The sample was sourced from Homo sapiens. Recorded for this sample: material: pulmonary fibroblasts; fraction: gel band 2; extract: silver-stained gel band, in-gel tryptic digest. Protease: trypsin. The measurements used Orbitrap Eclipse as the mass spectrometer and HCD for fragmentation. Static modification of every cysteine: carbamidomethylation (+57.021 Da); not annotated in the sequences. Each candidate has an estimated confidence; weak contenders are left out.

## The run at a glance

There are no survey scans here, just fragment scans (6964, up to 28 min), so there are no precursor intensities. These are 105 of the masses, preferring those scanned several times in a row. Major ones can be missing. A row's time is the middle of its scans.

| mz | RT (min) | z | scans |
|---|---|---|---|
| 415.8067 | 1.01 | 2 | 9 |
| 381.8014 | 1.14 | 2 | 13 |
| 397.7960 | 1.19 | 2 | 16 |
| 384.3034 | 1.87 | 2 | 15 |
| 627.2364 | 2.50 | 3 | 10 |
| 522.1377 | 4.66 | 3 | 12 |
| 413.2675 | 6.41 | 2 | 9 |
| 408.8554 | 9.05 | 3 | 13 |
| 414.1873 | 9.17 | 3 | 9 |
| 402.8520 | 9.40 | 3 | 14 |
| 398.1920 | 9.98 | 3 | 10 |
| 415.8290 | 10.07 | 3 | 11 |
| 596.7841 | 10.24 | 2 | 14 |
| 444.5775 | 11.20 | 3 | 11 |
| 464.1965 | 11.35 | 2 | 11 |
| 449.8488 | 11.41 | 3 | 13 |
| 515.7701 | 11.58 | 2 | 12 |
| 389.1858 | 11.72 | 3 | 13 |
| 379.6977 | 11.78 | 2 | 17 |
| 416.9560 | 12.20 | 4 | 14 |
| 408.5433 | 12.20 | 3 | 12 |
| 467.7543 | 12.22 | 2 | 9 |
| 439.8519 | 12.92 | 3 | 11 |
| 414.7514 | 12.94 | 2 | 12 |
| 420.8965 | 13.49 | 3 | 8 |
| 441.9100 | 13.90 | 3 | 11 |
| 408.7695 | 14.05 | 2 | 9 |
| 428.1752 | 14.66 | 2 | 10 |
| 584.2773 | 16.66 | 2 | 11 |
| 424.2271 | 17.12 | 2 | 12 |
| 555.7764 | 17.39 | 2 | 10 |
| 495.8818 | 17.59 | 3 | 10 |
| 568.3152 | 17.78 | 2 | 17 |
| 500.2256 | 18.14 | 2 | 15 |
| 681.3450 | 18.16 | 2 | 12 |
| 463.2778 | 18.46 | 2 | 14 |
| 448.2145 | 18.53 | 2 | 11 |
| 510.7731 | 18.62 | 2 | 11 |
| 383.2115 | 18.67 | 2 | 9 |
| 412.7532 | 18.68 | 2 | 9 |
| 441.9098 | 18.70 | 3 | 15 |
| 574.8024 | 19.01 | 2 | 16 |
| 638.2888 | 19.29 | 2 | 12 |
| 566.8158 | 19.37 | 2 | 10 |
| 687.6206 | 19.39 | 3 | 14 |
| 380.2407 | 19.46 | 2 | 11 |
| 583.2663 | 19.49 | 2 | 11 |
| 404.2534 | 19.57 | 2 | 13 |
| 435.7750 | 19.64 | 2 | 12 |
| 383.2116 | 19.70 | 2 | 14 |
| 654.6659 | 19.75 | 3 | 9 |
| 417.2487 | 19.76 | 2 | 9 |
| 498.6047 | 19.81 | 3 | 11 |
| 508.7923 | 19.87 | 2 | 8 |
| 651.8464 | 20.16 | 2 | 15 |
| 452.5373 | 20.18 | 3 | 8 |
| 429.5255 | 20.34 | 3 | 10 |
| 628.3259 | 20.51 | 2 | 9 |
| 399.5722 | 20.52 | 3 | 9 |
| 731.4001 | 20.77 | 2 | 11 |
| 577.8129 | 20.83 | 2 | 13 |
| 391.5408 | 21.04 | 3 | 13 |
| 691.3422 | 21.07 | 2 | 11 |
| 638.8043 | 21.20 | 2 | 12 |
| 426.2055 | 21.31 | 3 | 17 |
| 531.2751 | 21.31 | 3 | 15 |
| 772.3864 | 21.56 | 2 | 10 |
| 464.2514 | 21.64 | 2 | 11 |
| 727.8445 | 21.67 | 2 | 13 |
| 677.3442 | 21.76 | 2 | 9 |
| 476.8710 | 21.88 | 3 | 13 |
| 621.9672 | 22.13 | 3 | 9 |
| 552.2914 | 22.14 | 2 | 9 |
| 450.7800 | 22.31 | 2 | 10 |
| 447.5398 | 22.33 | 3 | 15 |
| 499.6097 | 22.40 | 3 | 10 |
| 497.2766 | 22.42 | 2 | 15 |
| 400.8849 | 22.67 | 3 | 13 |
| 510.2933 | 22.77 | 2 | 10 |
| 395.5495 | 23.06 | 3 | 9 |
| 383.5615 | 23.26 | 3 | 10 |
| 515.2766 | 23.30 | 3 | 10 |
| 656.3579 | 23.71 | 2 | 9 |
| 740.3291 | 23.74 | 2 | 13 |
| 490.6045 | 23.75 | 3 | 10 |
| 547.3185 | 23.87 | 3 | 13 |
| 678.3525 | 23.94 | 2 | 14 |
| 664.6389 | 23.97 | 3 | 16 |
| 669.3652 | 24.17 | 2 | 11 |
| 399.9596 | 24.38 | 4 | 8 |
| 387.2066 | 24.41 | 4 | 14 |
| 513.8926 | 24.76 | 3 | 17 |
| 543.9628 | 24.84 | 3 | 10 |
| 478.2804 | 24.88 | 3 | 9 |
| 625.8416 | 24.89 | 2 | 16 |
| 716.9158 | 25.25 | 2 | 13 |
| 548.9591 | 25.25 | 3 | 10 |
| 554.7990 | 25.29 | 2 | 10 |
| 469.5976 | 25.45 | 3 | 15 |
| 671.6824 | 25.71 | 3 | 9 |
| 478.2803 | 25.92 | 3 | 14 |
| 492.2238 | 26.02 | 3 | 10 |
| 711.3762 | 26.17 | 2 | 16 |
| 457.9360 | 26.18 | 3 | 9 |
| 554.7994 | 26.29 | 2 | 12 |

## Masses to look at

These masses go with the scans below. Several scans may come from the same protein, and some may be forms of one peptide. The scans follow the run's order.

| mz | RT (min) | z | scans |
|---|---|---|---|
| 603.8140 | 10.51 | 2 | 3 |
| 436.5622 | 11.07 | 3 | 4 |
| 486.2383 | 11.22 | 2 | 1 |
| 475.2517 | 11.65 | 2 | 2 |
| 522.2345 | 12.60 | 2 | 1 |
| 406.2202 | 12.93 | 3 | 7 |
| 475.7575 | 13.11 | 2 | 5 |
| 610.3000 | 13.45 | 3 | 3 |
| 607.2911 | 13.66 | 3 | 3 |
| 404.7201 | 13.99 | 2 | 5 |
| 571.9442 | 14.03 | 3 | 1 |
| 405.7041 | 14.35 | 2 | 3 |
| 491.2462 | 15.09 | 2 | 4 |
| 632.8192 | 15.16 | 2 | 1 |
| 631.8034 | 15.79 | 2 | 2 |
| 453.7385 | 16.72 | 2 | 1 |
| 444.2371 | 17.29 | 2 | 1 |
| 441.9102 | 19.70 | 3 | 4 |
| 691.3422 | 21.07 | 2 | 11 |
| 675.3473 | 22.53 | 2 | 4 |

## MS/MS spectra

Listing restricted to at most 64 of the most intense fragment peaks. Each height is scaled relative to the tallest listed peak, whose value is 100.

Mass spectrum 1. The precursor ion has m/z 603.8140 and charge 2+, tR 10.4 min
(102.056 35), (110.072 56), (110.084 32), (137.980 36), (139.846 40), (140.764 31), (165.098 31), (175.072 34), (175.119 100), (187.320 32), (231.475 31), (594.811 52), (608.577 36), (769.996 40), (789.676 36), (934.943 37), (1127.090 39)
Marked peaks: no assignments
Peptide call: unassigned

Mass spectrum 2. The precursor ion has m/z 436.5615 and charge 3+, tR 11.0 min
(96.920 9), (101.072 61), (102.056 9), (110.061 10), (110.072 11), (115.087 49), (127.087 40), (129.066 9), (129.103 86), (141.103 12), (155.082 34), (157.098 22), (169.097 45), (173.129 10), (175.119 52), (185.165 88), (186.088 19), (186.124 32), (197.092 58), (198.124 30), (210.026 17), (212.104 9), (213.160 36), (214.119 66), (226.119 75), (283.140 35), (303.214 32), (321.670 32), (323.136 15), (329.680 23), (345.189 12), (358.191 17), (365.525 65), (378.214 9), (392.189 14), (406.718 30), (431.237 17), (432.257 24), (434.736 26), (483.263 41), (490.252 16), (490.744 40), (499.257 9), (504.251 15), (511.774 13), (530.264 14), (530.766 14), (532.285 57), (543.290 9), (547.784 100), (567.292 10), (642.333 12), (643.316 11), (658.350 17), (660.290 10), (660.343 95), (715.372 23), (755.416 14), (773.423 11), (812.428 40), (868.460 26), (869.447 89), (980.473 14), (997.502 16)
Marked peaks: {"y1 +R": 175.119, "y2 +K": 303.214, "y3 +E": 432.257, "y5 +PE": 658.350, "y5^2": 329.680, "y6 +G": 715.372, "y6^2": 358.191, "y7 +P": 812.428, "y7^2": 406.718, "y8 +G": 869.447, "y9 +Q": 997.502, "y9^2": 499.257, "y10^2 +P": 547.784, "y10^3": 365.525, "b2 +VN": 214.119, "y4-18": 543.290, "y9-17": 980.473, "y9-18^2": 490.252, "y9-17^2": 490.744, "b2-17": 197.092, "a2": 186.124, "GPG internal": 212.104, "PQG internal": 283.140, "immonium Q": 101.072, "immonium E": 102.056}
Peptide call: VNPQGPGPEEKR
Posterior probability: 0.99
From: Glypican-1 (GPC1, P35052)

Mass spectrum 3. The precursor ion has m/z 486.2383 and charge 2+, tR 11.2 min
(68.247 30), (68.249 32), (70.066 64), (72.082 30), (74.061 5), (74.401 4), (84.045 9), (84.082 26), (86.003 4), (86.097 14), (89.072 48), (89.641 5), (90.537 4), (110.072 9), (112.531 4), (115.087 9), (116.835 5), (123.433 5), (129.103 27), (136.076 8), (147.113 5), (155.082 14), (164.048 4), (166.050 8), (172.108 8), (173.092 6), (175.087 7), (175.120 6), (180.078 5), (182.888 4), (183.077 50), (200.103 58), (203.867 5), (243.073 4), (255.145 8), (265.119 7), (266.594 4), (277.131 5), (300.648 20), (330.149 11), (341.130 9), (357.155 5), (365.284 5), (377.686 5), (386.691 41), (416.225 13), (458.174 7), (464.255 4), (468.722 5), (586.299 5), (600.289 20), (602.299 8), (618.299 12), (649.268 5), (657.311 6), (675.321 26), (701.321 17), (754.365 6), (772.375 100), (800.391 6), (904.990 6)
Marked peaks: {"y1 +R": 175.120, "y4 +GSP": 416.225, "y5 +W(ox)": 618.299, "y6 +G": 675.321, "y7 +P": 772.375, "y7^2": 386.691, "b2 +AQ": 200.103, "y2-17": 255.145, "y5-18": 600.289, "y5-18^2": 300.648, "y6-18": 657.311, "y7-18": 754.365, "y7-18^2": 377.686, "b2-17": 183.077, "a2": 172.108, "PG internal": 155.082, "PGW(ox) internal": 357.155, "immonium P": 70.066, "immonium Q-17": 84.045}
Peptide call: AQPGW(ox)GSPR
Posterior probability: 0.75
From: Latent-transforming growth factor beta-binding protein 2 (LTBP2, Q14767), if the peptide is right

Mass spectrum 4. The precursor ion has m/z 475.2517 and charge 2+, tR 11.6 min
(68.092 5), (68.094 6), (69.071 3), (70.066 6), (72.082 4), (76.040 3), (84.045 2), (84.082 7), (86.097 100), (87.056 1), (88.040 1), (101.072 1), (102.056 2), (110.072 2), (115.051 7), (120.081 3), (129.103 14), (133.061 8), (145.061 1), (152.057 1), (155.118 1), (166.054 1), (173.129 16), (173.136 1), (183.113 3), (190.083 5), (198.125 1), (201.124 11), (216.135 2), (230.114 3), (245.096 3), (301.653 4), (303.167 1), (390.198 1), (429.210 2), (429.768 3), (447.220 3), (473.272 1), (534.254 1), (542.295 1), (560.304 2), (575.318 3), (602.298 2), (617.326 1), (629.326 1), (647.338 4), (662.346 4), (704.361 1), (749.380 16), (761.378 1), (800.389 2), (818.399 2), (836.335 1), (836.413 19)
Marked peaks: {"y1 +G": 76.040, "y2 +G": 133.061, "y3 +G": 190.083, "y4 +L": 303.167, "y5 +S": 390.198, "y6 +G": 447.220, "y7 +K": 575.318, "y8 +S": 662.346, "y9 +S": 749.380, "y10 +S": 836.413, "b2 +IS": 201.124, "b6": 560.304, "b7 +S": 647.338, "y2-18": 115.051, "y6-18": 429.210, "y10-18": 818.399, "b2-18": 183.113, "b6-18": 542.295, "b7-18": 629.326, "a2": 173.129, "GS internal": 145.061, "SK-18 internal": 198.125, "SK internal": 216.135, "immonium K-17": 84.082, "immonium L/I": 86.097}
Peptide call: ISSSKGSLGGG
Posterior probability: 0.99
From: Keratin, type I cytoskeletal 10 (KRT10, P13645) (or a close relative), a common contaminant

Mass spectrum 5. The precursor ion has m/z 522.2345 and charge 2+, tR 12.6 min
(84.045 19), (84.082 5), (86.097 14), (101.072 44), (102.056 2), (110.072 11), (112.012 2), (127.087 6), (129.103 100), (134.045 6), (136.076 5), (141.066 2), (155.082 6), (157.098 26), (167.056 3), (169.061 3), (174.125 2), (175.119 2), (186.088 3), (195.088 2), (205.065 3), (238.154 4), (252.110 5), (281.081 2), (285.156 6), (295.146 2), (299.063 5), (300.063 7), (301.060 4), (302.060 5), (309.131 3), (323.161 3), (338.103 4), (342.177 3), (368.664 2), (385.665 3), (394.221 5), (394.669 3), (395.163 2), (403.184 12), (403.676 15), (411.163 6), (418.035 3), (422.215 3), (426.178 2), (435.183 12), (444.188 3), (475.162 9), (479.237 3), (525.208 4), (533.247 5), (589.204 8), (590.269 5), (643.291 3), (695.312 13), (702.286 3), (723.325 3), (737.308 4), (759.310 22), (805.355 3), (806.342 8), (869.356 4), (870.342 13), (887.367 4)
Marked peaks: {"y1 +D": 134.045, "y2 +M(ox)": 281.081, "y3 +G": 338.103, "y4 +H": 475.162, "y5 +N": 589.204, "y6 +L": 702.286, "y7 +G": 759.310, "y8 +Q": 887.367, "y8^2": 444.188, "b2 +GV": 157.098, "b3 +Q": 285.156, "b4 +G": 342.177, "y4-64": 411.163, "y5-64": 525.208, "y7-64": 695.312, "y8-18": 869.356, "y8-17": 870.342, "y8-18^2": 435.183, "a2": 129.103, "QG internal": 186.088, "HG internal": 195.088, "GM(ox) internal": 205.065, "NH internal": 252.110, "NHG internal": 309.131, "GLNH internal": 422.215, "immonium Q-17": 84.045, "immonium L/I": 86.097, "immonium Q": 101.072, "immonium H": 110.072}
Peptide call: GVQGLNHGM(ox)D
Posterior probability: 0.99
From: Suprabasin (SBSN, Q6UWP8)

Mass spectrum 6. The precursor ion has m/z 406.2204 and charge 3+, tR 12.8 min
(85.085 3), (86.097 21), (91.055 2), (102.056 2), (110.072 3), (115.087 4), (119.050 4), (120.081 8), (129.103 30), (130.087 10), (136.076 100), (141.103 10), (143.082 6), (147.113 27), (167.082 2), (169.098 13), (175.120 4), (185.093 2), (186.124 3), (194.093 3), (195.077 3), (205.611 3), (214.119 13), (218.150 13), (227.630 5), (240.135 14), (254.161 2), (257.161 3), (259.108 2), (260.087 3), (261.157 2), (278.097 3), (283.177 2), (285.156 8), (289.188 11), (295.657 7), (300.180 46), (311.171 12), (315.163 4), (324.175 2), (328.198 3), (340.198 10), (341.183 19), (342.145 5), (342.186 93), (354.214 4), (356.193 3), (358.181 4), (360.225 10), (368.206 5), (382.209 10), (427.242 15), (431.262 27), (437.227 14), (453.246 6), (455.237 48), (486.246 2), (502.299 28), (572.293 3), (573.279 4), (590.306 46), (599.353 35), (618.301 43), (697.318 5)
Marked peaks: {"y1 +K": 147.113, "y2 +A": 218.150, "y3 +A": 289.188, "y4 +A": 360.225, "y5 +A": 431.262, "y6 +A": 502.299, "y7 +P": 599.353, "y7^2": 300.180, "b2 +RP": 254.161, "b4 +GG": 368.206, "b5 +S": 455.237, "b6 +Y": 618.301, "b7^2 +P": 358.181, "y1-18": 129.103, "y1-17": 130.087, "b5-18": 437.227, "a5": 427.242, "a6": 590.306, "AA-28 internal": 115.087, "PA-28 internal": 141.103, "AA internal": 143.082, "PA internal": 169.098, "AAA internal": 214.119, "PAA internal": 240.135, "AAAA internal": 285.156, "PAAA internal": 311.171, "PAAAA internal": 382.209, "PAAAAA internal": 453.246, "immonium Y": 136.076}
Peptide call: RPGGSYPAAAAAK
Posterior probability: 0.99
From: Latent-transforming growth factor beta-binding protein 2 (LTBP2, Q14767)

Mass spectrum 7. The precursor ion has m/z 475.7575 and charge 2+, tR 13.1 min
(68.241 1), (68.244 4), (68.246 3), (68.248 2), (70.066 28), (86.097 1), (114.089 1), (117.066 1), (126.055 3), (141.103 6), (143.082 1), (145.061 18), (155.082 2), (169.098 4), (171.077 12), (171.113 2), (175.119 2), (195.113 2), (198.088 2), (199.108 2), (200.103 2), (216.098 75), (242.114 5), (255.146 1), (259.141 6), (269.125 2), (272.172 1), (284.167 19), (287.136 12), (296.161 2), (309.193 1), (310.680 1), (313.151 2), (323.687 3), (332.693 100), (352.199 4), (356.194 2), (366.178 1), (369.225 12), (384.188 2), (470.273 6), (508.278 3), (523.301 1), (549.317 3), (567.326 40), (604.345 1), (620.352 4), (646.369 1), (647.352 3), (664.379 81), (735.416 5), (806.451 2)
Marked peaks: {"y1 +R": 175.119, "y2 +P": 272.172, "y3 +P": 369.225, "y4 +T": 470.273, "y5 +P": 567.326, "y5^2": 284.167, "y6 +P": 664.379, "y6^2": 332.693, "y7 +A": 735.416, "y8 +A": 806.451, "b2 +SG": 145.061, "b3 +A": 216.098, "b4 +A": 287.136, "b5 +P": 384.188, "y2-17": 255.146, "y3-17": 352.199, "y5-18": 549.317, "y6-18": 646.369, "y6-17": 647.352, "y6-18^2": 323.687, "b3-18": 198.088, "b4-18": 269.125, "b5-18": 366.178, "a2": 117.066, "a4": 259.141, "a5": 356.194, "AP-28 internal": 141.103, "AA internal": 143.082, "AP internal": 169.098, "PT-28 internal": 171.113, "PP internal": 195.113, "PT internal": 199.108, "GAA internal": 200.103, "PPT internal": 296.161, "immonium P": 70.066}
Peptide call: SGAAPPTPPR
Posterior probability: 0.99
From: Latent-transforming growth factor beta-binding protein 2 (LTBP2, Q14767)

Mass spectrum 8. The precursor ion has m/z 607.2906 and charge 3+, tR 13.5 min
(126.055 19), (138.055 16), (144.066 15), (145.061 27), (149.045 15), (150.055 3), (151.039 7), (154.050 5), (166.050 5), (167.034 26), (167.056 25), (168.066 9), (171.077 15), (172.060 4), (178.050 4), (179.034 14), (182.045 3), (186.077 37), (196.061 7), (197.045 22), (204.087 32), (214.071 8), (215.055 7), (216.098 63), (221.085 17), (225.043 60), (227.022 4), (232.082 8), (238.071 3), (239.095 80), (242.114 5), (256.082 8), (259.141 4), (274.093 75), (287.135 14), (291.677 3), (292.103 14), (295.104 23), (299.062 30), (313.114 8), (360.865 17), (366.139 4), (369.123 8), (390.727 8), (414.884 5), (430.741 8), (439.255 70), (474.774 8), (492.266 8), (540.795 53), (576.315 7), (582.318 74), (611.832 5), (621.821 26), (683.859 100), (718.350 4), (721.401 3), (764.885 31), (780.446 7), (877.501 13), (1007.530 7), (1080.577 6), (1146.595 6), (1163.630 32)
Marked peaks: {"y5^2": 291.677, "y7 +PT": 780.446, "y7^2": 390.727, "y8 +P": 877.501, "y8^2": 439.255, "y9^2 +A": 474.774, "b2 +SG": 145.061, "b3 +A": 216.098, "b4 +A": 287.135, "y8-17^2": 430.741, "a4": 259.141, "ox HexNAc fragment": 138.055, "ox HexNAc fragment": 144.066, "ox HexNAc-2H2O": 168.066, "ox HexNAc-H2O": 186.077, "ox HexNAc": 204.087, "ox NeuAc-H2O": 274.093, "ox NeuAc": 292.103, "ox HexHexNAc": 366.139, "Y0^2": 582.318, "Y1^2": 683.859, "Y0": 1163.630}
Peptide call: SGAAPPTPPRGR and O-linked sugar of composition HexNAc1Hex1NeuAc1 (+656.228 Da), position not fixed by the fragments
Posterior probability: 0.90
From: Latent-transforming growth factor beta-binding protein 2 (LTBP2, Q14767)

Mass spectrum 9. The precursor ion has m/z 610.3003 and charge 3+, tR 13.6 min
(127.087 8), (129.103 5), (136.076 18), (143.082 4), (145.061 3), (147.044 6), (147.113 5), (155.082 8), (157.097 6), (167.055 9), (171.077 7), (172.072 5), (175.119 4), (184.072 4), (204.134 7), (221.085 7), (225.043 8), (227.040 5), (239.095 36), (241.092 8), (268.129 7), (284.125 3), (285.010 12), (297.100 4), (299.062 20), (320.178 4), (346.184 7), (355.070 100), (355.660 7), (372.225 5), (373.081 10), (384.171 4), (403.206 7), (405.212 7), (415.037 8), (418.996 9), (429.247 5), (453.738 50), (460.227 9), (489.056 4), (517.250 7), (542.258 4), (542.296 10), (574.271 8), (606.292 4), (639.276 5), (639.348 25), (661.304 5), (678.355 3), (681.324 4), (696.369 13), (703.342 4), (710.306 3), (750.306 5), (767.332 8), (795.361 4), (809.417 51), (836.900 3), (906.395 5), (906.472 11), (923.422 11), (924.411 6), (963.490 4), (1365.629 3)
Marked peaks: {"y1 +K": 147.113, "y2 +G": 204.134, "y4 +PA": 372.225, "y5 +G": 429.247, "y6 +P(ox)": 542.296, "y7 +P": 639.348, "y7^2": 320.178, "y8 +G": 696.369, "y9 +P(ox)": 809.417, "y9^2": 405.212, "y10 +P": 906.472, "y10^2": 453.738, "y11 +G": 963.490, "y16^2": 703.342, "y19^2 +PP(ox)G": 836.900, "b2 +VG": 157.097, "b8": 681.324, "b9 +N": 795.361, "b11 +AG": 923.422, "b7-18": 606.292, "b11-17": 906.395, "a2": 129.103, "GPP(ox) internal": 268.129, "P(ox)GP(ox) internal": 284.125}
Peptide call: VGPP(ox)GP(ox)SGNAGPP(ox)GPP(ox)GPAGK
Posterior probability: 0.60
Not ruled out: VGP(ox)P(ox)GPSGNAGPP(ox)GPP(ox)GPAGK (0.10)
These differ only in where the modification sits.
From: Collagen alpha-1(I) chain (COL1A1, P02452), if the peptide is right

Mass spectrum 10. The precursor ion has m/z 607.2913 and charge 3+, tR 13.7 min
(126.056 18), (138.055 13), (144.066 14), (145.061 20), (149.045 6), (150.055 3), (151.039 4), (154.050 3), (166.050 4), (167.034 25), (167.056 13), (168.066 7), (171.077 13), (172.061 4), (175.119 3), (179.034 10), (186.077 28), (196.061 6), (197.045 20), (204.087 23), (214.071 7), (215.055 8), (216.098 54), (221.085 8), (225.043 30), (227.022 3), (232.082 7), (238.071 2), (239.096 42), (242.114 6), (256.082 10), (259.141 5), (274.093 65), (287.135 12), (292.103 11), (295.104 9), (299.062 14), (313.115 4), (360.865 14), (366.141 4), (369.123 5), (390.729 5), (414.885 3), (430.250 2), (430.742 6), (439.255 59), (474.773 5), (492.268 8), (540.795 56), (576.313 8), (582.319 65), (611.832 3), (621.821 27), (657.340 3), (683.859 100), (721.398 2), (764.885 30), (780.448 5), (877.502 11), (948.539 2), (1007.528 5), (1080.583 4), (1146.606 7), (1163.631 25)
Marked peaks: {"y1 +R": 175.119, "y7": 780.448, "y7^2": 390.729, "y8 +P": 877.502, "y8^2": 439.255, "y9 +A": 948.539, "y9^2": 474.773, "b2 +SG": 145.061, "b3 +A": 216.098, "b4 +A": 287.135, "y8-18^2": 430.250, "y8-17^2": 430.742, "a4": 259.141, "ox HexNAc fragment": 138.055, "ox HexNAc fragment": 144.066, "ox HexNAc-2H2O": 168.066, "ox HexNAc-H2O": 186.077, "ox HexNAc": 204.087, "ox NeuAc-H2O": 274.093, "ox NeuAc": 292.103, "ox HexHexNAc": 366.141, "Y0^2": 582.319, "Y1^2": 683.859, "Y0": 1163.631}
Peptide call: SGAAPPTPPRGR, carrying O-linked sugar of composition HexNAc1Hex1NeuAc1 (+656.228 Da) at an undetermined site
Posterior probability: 0.90
From: Latent-transforming growth factor beta-binding protein 2 (LTBP2, Q14767)

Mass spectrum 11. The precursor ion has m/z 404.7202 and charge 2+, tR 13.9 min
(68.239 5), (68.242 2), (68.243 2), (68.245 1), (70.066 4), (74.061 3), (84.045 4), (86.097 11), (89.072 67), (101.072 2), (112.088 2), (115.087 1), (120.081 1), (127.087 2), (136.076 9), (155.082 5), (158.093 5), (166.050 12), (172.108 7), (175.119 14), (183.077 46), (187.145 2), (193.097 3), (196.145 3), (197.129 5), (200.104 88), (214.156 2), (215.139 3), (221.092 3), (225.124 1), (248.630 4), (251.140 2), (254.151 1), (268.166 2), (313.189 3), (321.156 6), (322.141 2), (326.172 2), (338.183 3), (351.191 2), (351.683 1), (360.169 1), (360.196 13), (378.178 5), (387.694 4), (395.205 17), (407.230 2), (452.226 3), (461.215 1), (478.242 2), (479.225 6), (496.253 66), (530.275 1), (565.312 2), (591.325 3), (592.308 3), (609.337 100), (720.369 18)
Marked peaks: {"y1 +R": 175.119, "y2 +Y": 338.183, "y3 +G": 395.205, "y4 +T": 496.253, "y4^2": 248.630, "y5 +I": 609.337, "b2 +AQ": 200.104, "b3 +I": 313.189, "y1-17": 158.093, "y2-17": 321.156, "y3-17": 378.178, "y4-18": 478.242, "y4-17": 479.225, "y5-18": 591.325, "y5-17": 592.308, "y6-17": 720.369, "y6-18^2": 360.196, "b2-17": 183.077, "a2": 172.108, "IT-28 internal": 187.145, "GY-28 internal": 193.097, "IT-18 internal": 197.129, "IT internal": 215.139, "GY internal": 221.092, "TGY internal": 322.141, "immonium T": 74.061, "immonium Q-17": 84.045, "immonium L/I": 86.097, "immonium Q": 101.072, "immonium R-17": 112.088, "immonium Y": 136.076}
Peptide call: AQITGYR
Posterior probability: 0.99
From: Fibronectin (FN1, P02751)

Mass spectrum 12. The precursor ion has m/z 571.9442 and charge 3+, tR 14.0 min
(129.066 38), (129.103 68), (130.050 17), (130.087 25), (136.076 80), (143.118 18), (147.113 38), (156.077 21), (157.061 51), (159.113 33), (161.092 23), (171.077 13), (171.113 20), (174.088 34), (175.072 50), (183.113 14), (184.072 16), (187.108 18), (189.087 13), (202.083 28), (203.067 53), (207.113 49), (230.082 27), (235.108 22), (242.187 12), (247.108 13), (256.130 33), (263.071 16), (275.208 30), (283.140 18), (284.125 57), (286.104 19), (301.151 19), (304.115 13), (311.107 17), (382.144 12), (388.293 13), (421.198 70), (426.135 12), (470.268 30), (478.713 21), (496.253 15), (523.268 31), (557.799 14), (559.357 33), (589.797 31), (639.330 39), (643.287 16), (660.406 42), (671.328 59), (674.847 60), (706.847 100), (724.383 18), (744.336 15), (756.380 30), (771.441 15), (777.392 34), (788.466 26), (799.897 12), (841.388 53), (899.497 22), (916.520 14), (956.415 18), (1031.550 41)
Marked peaks: {"y1 +K": 147.113, "y2 +K": 275.208, "y3 +L": 388.293, "y5 +GN": 559.357, "y6 +T": 660.406, "y7 +Q": 788.466, "y8 +Q": 916.520, "y9 +D": 1031.550, "y10^2 +M(ox)": 589.797, "y11^2 +Y": 671.328, "y12^2 +A": 706.847, "y13^2 +V": 756.380, "y14^2 +S": 799.897, "b2 +NS": 202.083, "b3 +V": 301.151, "y1-18": 129.103, "y1-17": 130.087, "y7-17": 771.441, "y8-17": 899.497, "y10-64^2": 557.799, "y11-64^2": 639.330, "y12-64^2": 674.847, "y13-64^2": 724.383, "b2-18": 184.072, "b3-18": 283.140, "b3-17": 284.125, "a2": 174.088, "VA-28 internal": 143.118, "SV-28 internal": 159.113, "VA internal": 171.113, "SV internal": 187.108, "AY-28 internal": 207.113, "AY internal": 235.108, "LK internal": 242.187, "M(ox)D internal": 263.071, "YM(ox) internal": 311.107, "AYM(ox) internal": 382.144, "YM(ox)D internal": 426.135, "immonium Y": 136.076}
Peptide call: NSVAYM(ox)DQQTGNLKK as its M+1 isotope
Posterior probability: 0.45
Not ruled out: N(deam)SVAYM(ox)DQQTGNLKK (0.40)
The 1 Da shift has two readings: isotope or deamidation.
From: Collagen alpha-1(I) chain (COL1A1, P02452)

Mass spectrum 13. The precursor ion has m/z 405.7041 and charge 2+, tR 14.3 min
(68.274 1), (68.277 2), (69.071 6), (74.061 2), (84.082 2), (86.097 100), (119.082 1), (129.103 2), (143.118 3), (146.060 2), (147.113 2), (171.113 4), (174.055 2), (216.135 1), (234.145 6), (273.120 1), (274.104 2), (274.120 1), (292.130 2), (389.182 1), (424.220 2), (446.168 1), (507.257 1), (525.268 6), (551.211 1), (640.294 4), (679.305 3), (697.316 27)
Marked peaks: {"y1 +K": 147.113, "y2 +S": 234.145, "y3 +W(kyn)": 424.220, "y4 +T": 525.268, "y5 +D": 640.294, "y6 +G": 697.316, "b2 +IG": 171.113, "y1-18": 129.103, "y2-18": 216.135, "y4-18": 507.257, "y6-18": 679.305, "a2": 143.118, "GDT internal": 274.104, "TW(kyn)-18 internal": 274.120, "TW(kyn) internal": 292.130, "immonium T": 74.061, "immonium K-17": 84.082, "immonium L/I": 86.097}
Peptide call: IGDTW(kyn)SK
Posterior probability: 0.90
From: Fibronectin (FN1, P02751)

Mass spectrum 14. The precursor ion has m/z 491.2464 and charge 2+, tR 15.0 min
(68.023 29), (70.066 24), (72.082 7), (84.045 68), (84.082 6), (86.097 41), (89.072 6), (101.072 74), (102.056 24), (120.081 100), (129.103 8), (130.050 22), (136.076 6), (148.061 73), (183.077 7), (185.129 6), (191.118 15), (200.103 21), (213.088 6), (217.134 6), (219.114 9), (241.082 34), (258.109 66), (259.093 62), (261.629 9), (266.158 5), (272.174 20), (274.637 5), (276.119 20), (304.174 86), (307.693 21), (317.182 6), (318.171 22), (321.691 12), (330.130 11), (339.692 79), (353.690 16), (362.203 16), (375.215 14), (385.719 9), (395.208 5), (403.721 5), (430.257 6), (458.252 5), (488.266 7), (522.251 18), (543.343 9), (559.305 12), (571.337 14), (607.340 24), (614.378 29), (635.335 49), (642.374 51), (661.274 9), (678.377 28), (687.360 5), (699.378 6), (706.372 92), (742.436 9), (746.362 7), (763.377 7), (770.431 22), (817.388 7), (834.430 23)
Marked peaks: {"y1 +E": 148.061, "y2 +Q": 276.119, "y6": 763.377, "b2 +FA": 219.114, "b3 +R": 375.215, "b4 +M(ox)": 522.251, "b4^2": 261.629, "b5 +L": 635.335, "b5^2": 318.171, "b6 +A": 706.372, "b6^2": 353.690, "b7 +Q": 834.430, "y1-18": 130.050, "y2-18": 258.109, "y2-17": 259.093, "y3-17": 330.130, "y6-64": 699.378, "b4-64": 458.252, "b5-64": 571.337, "b6-64": 642.374, "b7-64": 770.431, "a2": 191.118, "a5": 607.340, "a6": 678.377, "LA internal": 185.129, "AQ internal": 200.103, "ARM(ox)L internal": 488.266, "immonium E-18": 84.045, "immonium L/I": 86.097, "immonium Q": 101.072, "immonium E": 102.056, "immonium F": 120.081}
Peptide call: FARM(ox)LAQE
Posterior probability: 0.99
From: Calmodulin-like protein 5 (CALML5, Q9NZT1), a common contaminant

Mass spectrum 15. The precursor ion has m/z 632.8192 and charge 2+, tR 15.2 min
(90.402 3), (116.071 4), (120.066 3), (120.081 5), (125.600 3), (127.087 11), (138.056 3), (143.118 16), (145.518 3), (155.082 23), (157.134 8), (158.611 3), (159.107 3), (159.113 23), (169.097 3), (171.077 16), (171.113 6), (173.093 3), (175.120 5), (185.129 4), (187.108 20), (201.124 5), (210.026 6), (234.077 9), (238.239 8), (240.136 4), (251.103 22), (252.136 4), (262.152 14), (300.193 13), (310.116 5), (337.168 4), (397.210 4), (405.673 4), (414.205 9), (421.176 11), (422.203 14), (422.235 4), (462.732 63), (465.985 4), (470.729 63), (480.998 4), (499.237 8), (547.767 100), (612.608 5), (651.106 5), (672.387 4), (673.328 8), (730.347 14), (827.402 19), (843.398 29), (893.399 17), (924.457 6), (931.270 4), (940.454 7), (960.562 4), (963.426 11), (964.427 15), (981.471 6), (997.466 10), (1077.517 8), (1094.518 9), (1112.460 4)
Marked peaks: {"y1 +R": 175.120, "y2 +S": 262.152, "y6": 673.328, "y6^2": 337.168, "y7 +G": 730.347, "y8 +P(ox)": 843.398, "y8^2": 422.203, "y9 +P": 940.454, "y9^2": 470.729, "y10 +G": 997.466, "y10^2": 499.237, "y11 +P": 1094.518, "y11^2": 547.767, "b2 +GL": 171.113, "a2": 143.118, "PG-28 internal": 127.087, "PG internal": 155.082, "P(ox)G internal": 171.077, "PGP internal": 252.136}
Peptide call: GLPGPP(ox)GPQGESR
Posterior probability: 0.60
Not ruled out: GLP(ox)GPPGPQGESR (0.10)
These differ only in where the modification sits.
From: Collagen alpha-1(XII) chain (COL12A1, Q99715), if the peptide is right

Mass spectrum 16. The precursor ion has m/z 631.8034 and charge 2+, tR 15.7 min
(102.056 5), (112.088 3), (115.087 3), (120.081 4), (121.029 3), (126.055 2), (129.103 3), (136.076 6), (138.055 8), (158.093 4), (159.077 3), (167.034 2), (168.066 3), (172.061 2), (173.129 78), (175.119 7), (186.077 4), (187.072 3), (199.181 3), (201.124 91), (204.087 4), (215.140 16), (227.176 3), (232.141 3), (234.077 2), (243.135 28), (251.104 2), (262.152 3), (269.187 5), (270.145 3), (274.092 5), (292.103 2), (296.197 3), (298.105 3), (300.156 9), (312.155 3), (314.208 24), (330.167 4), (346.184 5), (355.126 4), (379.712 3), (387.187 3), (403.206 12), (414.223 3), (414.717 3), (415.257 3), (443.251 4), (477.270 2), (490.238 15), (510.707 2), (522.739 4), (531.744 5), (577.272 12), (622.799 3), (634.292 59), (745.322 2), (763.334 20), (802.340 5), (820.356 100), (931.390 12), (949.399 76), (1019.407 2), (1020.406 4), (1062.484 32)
Marked peaks: {"y1 +R": 175.119, "y2 +G": 232.141, "y4 +GG": 346.184, "y5 +G": 403.206, "y6 +S": 490.238, "y7 +S": 577.272, "y8 +G": 634.292, "y9 +E": 763.334, "y10 +G": 820.356, "y11 +E": 949.399, "y12 +L": 1062.484, "y12^2": 531.744, "b2 +SL": 201.124, "b3 +L": 314.208, "b4 +E": 443.251, "y1-17": 158.093, "y9-18": 745.322, "y10-18": 802.340, "y11-18": 931.390, "y12-18^2": 522.739, "b3-18": 296.197, "a2": 173.129, "a4": 415.257, "prec-18^2": 622.799, "EG-28 internal": 159.077, "EG internal": 187.072, "LL-28 internal": 199.181, "LE-28 internal": 215.140, "LL internal": 227.176, "LE internal": 243.135, "LEG internal": 300.156, "immonium E": 102.056, "immonium R-17": 112.088}
Peptide call: SLLEGEGSSGGGGR
Posterior probability: 0.99
From: Keratin, type I cytoskeletal 10 (KRT10, P13645) (or a close relative), a common contaminant

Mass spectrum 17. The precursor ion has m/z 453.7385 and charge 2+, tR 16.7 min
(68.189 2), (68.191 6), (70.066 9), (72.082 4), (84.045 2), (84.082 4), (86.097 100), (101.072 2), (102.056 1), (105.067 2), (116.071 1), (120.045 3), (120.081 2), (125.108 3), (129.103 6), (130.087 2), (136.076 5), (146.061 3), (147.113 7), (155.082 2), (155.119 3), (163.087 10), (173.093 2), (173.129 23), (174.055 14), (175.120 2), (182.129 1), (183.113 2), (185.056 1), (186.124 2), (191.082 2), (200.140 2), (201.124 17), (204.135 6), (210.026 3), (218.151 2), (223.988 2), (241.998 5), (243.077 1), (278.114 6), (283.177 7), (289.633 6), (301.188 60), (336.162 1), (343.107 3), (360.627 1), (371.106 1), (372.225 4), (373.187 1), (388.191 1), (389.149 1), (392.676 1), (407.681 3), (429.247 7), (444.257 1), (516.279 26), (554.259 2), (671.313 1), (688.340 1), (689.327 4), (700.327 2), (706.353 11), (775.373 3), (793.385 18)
Marked peaks: {"y1 +K": 147.113, "y2 +G": 204.135, "y3 +P": 301.188, "y4 +A": 372.225, "y5 +G": 429.247, "y6 +S": 516.279, "y7 +W(kyn)": 706.353, "y8 +S": 793.385, "b2 +LS": 201.124, "y1-18": 129.103, "y1-17": 130.087, "y2-18": 186.124, "y3-18": 283.177, "y7-18": 688.340, "y7-17": 689.327, "y8-18": 775.373, "y8-18^2": 388.191, "b2-18": 183.113, "b3-18": 373.187, "a2": 173.129, "PG internal": 155.082, "SW(kyn) internal": 278.114, "immonium P": 70.066, "immonium K-17": 84.082, "immonium L/I": 86.097}
Peptide call: LSW(kyn)SGAPGK
Posterior probability: 0.90
From: Collagen alpha-1(XII) chain (COL12A1, Q99715)

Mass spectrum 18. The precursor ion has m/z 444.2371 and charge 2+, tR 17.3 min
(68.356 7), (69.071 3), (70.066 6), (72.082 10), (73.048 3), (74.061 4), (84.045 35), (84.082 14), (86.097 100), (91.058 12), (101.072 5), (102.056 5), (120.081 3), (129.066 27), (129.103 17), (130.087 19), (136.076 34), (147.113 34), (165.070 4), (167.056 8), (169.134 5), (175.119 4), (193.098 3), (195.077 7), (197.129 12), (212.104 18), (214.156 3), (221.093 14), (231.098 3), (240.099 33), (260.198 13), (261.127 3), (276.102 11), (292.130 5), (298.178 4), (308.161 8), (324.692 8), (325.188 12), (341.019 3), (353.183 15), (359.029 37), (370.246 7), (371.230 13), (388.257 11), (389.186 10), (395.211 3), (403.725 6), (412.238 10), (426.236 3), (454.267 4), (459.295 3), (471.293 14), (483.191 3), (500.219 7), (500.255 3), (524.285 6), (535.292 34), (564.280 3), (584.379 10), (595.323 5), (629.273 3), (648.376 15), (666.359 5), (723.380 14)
Marked peaks: {"y1 +K": 147.113, "y2 +L": 260.198, "y3 +Q": 388.257, "y4 +M(ox)": 535.292, "y5 +I": 648.376, "y5^2": 324.692, "b2 +(pyro)-QQ": 240.099, "b3 +I": 353.183, "b4 +M(ox)": 500.219, "y1-18": 129.103, "y1-17": 130.087, "y3-18": 370.246, "y3-17": 371.230, "y4-64": 471.293, "y5-64": 584.379, "b4-17": 483.191, "b5-64": 564.280, "a1": 84.045, "a2": 212.104, "a3": 325.188, "prec-64^2": 412.238, "IM(ox) internal": 261.127, "M(ox)Q internal": 276.102, "QIM(ox) internal": 389.186, "immonium K-17": 84.082, "immonium L/I": 86.097, "immonium Q": 101.072}
Peptide call: (pyro)-QQIM(ox)QLK
Posterior probability: 0.99
From: Glypican-1 (GPC1, P35052)

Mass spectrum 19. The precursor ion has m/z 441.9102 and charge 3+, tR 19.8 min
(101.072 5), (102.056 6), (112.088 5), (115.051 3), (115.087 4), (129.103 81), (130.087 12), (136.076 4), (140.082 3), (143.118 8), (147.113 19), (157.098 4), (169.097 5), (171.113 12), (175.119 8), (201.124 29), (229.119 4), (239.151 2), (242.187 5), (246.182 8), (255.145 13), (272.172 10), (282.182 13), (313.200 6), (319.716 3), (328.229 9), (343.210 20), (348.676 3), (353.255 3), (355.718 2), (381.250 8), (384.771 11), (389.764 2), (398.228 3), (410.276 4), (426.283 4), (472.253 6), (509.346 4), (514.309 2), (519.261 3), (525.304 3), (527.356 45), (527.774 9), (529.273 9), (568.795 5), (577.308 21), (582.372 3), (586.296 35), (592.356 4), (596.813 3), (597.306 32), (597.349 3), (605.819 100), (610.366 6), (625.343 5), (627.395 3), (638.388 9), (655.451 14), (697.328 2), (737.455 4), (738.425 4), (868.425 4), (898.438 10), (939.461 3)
Marked peaks: {"y1 +R": 175.119, "y2 +P": 272.172, "y3 +A": 343.210, "y4 +E": 472.253, "y5 +G": 529.273, "y6 +G": 586.296, "y9 +PSQ": 898.438, "y10^2 +R": 527.774, "y11^2 +V": 577.308, "y12^2 +G": 605.819, "b2 +LG": 171.113, "b4 +VR": 426.283, "b6 +PS": 610.366, "b7 +Q": 738.425, "b8^2 +G": 398.228, "y2-17": 255.145, "y7-17": 697.328, "y7-18^2": 348.676, "y10-17^2": 519.261, "y11-17^2": 568.795, "y12-18^2": 596.813, "y12-17^2": 597.306, "b6-18": 592.356, "a2": 143.118, "a3": 242.187, "a6": 582.372, "GG internal": 115.051, "GV-28 internal": 129.103, "GV internal": 157.098, "AP internal": 169.097, "GVR internal": 313.200, "immonium Q": 101.072, "immonium E": 102.056, "immonium R-17": 112.088}
Peptide call: LGVRPSQGGEAPR
Posterior probability: 0.99
From: Fibronectin (FN1, P02751)

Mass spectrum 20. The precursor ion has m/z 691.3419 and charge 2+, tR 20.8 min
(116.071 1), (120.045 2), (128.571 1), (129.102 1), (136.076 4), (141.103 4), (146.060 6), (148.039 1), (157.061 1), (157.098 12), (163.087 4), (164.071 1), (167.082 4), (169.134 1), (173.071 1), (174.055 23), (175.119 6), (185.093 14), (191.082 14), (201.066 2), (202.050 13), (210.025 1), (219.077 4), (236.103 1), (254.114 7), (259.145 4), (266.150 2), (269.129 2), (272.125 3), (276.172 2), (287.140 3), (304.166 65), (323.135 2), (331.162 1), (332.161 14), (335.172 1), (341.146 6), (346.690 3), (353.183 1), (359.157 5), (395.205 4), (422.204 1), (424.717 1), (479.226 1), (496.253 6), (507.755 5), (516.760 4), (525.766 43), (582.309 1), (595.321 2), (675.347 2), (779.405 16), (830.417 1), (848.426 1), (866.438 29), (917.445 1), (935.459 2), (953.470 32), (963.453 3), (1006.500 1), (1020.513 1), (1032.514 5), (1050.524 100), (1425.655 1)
Marked peaks: {"y1 +R": 175.119, "y3 +GY": 395.205, "y4 +T": 496.253, "y5 +V": 595.321, "y6^2 +P": 346.690, "y7 +S": 779.405, "y8 +S": 866.438, "y9 +S": 953.470, "y10 +P": 1050.524, "y10^2": 525.766, "y11^2 +L": 582.309, "b2 +W(diox)L": 332.161, "y4-17": 479.226, "y6-17": 675.347, "y8-18": 848.426, "y8-18^2": 424.717, "y9-18": 935.459, "y10-18": 1032.514, "y10-18^2": 516.760, "a1": 191.082, "a2": 304.166, "PS-28 internal": 157.098, "PS-18 internal": 167.082, "PS internal": 185.093, "PSS-18 internal": 254.114, "PSS internal": 272.125, "PSSS internal": 359.157, "immonium Y": 136.076}
Peptide call: W(diox)LPSSSPVTGYR
Posterior probability: 0.90
From: Fibronectin (FN1, P02751)

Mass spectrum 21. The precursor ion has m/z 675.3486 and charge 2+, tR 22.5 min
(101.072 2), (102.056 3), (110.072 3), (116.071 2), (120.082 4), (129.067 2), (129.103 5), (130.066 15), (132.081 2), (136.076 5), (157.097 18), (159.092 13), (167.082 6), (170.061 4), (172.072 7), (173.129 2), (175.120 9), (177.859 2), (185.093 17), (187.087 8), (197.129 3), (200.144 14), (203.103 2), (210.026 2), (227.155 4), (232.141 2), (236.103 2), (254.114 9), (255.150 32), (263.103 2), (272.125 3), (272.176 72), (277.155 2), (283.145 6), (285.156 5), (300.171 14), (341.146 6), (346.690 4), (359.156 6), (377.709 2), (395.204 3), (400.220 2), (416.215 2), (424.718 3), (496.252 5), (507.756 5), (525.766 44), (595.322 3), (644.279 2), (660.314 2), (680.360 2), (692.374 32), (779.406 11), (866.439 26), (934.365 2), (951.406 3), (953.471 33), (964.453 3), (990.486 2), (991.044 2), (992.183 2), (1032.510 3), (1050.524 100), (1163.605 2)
Relative to scan 20, the neutral mass is about 31.99 Da lighter. Shared peaks include scan 20's y4, y5, y6^2, y7, y8, y9, y10 and y10^2. Moved by the same mass: scan 20's b2 to 300.171.
Marked peaks: {"y1 +R": 175.120, "y3 +GY": 395.204, "y4 +T": 496.252, "y5 +V": 595.322, "y6 +P": 692.374, "y6^2": 346.690, "y7 +S": 779.406, "y8 +S": 866.439, "y9 +S": 953.471, "y10 +P": 1050.524, "y10^2": 525.766, "y11 +L": 1163.605, "b2 +WL": 300.171, "y8-18^2": 424.718, "y10-18": 1032.510, "a2": 272.176, "PS-28 internal": 157.097, "PS-18 internal": 167.082, "PS internal": 185.093, "PV internal": 197.129, "PSS-18 internal": 254.114, "PSS internal": 272.125, "PSSS internal": 359.156, "immonium Y": 136.076, "immonium W": 159.092}
Peptide call: WLPSSSPVTGYR
Posterior probability: 0.99
From: Fibronectin (FN1, P02751)

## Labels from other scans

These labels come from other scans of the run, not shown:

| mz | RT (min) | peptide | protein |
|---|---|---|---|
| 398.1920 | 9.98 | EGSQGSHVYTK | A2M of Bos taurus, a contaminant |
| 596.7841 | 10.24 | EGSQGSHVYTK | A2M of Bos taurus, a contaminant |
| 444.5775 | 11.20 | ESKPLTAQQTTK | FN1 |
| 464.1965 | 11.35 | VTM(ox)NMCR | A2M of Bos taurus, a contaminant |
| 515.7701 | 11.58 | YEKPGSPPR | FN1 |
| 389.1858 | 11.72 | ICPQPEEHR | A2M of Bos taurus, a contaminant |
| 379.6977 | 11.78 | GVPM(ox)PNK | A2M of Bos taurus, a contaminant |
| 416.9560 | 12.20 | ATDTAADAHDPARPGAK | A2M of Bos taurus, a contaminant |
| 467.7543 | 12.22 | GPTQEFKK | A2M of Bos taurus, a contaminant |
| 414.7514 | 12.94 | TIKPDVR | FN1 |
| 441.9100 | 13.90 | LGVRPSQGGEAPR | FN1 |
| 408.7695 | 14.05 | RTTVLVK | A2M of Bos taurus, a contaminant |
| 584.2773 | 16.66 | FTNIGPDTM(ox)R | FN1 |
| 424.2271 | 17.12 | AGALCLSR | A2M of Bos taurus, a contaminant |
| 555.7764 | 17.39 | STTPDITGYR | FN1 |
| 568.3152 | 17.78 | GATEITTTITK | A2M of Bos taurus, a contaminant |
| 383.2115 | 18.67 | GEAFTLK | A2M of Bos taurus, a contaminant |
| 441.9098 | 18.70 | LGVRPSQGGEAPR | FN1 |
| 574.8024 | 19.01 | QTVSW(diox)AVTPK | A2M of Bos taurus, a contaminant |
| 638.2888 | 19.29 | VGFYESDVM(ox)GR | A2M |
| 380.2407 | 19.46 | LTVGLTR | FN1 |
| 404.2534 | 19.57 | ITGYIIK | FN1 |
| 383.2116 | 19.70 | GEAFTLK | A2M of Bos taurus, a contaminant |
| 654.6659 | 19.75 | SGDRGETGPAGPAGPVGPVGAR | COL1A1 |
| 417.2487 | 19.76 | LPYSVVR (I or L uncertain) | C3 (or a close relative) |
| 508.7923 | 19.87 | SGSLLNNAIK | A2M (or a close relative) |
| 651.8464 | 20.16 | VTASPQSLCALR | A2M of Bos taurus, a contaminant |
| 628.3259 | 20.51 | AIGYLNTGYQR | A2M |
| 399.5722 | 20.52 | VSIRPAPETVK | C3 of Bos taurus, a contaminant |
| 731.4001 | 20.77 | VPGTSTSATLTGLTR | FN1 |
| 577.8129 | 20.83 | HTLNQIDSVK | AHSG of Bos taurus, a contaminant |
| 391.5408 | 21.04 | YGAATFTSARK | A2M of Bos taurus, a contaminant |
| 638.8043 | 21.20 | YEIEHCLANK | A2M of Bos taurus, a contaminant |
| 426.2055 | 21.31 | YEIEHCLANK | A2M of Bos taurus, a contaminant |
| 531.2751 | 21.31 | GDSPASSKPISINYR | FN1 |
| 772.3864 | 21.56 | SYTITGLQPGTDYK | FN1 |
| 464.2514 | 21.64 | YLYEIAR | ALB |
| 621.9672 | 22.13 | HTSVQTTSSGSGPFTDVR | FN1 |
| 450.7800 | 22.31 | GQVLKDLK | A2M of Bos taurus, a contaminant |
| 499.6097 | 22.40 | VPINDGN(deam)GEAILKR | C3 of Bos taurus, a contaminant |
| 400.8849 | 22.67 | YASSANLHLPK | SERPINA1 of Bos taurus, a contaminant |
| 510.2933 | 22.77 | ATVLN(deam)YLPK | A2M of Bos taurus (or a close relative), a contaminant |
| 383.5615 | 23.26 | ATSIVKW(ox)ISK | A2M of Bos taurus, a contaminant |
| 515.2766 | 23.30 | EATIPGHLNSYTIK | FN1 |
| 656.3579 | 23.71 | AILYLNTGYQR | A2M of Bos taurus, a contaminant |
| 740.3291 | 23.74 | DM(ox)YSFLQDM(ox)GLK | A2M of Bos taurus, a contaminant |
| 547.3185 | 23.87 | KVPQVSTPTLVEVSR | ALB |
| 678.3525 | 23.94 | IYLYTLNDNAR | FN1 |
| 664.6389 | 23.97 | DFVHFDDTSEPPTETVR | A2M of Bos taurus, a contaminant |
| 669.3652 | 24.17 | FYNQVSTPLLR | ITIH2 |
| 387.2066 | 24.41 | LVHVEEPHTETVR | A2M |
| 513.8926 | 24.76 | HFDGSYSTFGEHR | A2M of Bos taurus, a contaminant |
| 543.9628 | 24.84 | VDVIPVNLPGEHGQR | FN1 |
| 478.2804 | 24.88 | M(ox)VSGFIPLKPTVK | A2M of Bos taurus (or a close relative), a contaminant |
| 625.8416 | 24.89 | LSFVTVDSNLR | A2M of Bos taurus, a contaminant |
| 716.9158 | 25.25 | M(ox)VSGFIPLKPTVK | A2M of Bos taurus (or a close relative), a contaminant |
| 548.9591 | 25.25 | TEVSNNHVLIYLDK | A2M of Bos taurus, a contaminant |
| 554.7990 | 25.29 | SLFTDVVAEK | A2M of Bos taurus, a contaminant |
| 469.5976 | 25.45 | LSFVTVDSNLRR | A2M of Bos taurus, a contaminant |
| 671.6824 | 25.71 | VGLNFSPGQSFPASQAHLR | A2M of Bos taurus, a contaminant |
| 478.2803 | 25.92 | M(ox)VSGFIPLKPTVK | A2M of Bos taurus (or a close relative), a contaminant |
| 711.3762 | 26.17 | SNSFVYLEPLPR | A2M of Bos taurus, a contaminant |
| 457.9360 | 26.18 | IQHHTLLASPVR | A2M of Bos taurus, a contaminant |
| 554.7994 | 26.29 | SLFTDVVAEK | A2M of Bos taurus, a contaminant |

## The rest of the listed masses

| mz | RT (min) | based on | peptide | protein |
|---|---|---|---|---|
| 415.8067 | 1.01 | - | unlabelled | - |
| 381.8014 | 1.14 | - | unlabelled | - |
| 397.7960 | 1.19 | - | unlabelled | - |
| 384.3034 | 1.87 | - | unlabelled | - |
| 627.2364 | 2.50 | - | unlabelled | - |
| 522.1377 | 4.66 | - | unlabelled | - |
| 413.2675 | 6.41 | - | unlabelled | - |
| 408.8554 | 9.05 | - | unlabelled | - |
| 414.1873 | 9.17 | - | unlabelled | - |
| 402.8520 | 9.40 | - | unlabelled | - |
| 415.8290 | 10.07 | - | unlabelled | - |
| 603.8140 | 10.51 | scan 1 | unlabelled | - |
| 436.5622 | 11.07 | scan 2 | VNPQGPGPEEKR | GPC1 |
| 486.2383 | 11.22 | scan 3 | AQPGW(ox)GSPR (uncertain) | LTBP2, if the peptide is right |
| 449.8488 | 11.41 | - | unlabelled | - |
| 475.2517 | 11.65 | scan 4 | ISSSKGSLGGG | KRT10 (or a close relative), a contaminant |
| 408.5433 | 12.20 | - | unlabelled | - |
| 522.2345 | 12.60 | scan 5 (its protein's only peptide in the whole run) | GVQGLNHGM(ox)D | SBSN (rests on one peptide) |
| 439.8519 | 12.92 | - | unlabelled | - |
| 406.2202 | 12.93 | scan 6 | RPGGSYPAAAAAK | LTBP2 |
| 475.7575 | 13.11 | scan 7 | SGAAPPTPPR | LTBP2 |
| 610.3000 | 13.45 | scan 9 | VGPP(ox)GP(ox)SGNAGPP(ox)GPP(ox)GPAGK (uncertain) | COL1A1, if the peptide is right |
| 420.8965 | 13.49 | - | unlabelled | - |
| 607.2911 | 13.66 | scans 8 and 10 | SGAAPPTPPRGR with O-linked sugar of composition HexNAc1Hex1NeuAc1 (+656.228 Da) (unlocalised) | LTBP2 |
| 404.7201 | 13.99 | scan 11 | AQITGYR | FN1 |
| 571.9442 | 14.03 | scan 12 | NSVAYM(ox)DQQTGNLKK as its M+1 isotope (uncertain) | COL1A1 |
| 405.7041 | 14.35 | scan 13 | IGDTW(kyn)SK | FN1 |
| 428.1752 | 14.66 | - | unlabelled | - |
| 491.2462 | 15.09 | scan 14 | FARM(ox)LAQE | CALML5, a contaminant |
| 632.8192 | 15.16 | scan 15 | GLPGPP(ox)GPQGESR (uncertain) | COL12A1, if the peptide is right |
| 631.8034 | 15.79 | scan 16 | SLLEGEGSSGGGGR | KRT10 (or a close relative), a contaminant |
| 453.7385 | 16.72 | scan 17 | LSW(kyn)SGAPGK | COL12A1 |
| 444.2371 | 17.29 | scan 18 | (pyro)-QQIM(ox)QLK | GPC1 |
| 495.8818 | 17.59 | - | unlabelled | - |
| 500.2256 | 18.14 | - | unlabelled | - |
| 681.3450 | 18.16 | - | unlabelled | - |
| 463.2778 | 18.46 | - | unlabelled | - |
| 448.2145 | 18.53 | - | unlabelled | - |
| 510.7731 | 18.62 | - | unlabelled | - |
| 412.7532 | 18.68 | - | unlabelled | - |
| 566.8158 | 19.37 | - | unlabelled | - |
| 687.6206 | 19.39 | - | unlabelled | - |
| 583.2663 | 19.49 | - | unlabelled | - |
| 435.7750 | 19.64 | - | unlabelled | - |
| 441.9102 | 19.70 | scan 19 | LGVRPSQGGEAPR | FN1 |
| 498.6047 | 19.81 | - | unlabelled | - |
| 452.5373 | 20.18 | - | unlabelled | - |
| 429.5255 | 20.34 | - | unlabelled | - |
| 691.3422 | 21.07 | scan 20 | W(diox)LPSSSPVTGYR | FN1 |
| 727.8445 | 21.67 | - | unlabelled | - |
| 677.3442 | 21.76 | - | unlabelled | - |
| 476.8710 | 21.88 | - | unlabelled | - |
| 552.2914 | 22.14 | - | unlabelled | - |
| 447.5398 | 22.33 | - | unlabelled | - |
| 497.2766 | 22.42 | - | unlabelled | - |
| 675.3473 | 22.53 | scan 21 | WLPSSSPVTGYR | FN1 |
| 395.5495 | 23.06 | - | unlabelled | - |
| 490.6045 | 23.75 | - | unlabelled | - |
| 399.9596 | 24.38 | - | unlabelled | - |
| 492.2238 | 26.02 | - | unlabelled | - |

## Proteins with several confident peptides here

- Scans 2 and 18: 2 peptides of Glypican-1 (GPC1, P35052). These scans cover residues 348-359 and 455-461 of its 558 residues.
- Scans 4 and 16: 2 peptides of Keratin, type I cytoskeletal 10 (KRT10, P13645), a common contaminant. These scans cover residues 36-46 and 451-464 of its 584 residues.
- Scans 6, 7, 8 and 10: 3 peptides of Latent-transforming growth factor beta-binding protein 2 (LTBP2, Q14767). These scans cover residues 55-67 and 151-162 of its 1821 residues. Scan 3 may belong here too.
- Scans 11, 13, 19, 20 and 21: 4 peptides of Fibronectin (FN1, P02751). These scans cover residues 242-248, 1022-1028, 1117-1129 and 1653-1664 of its 2477 residues.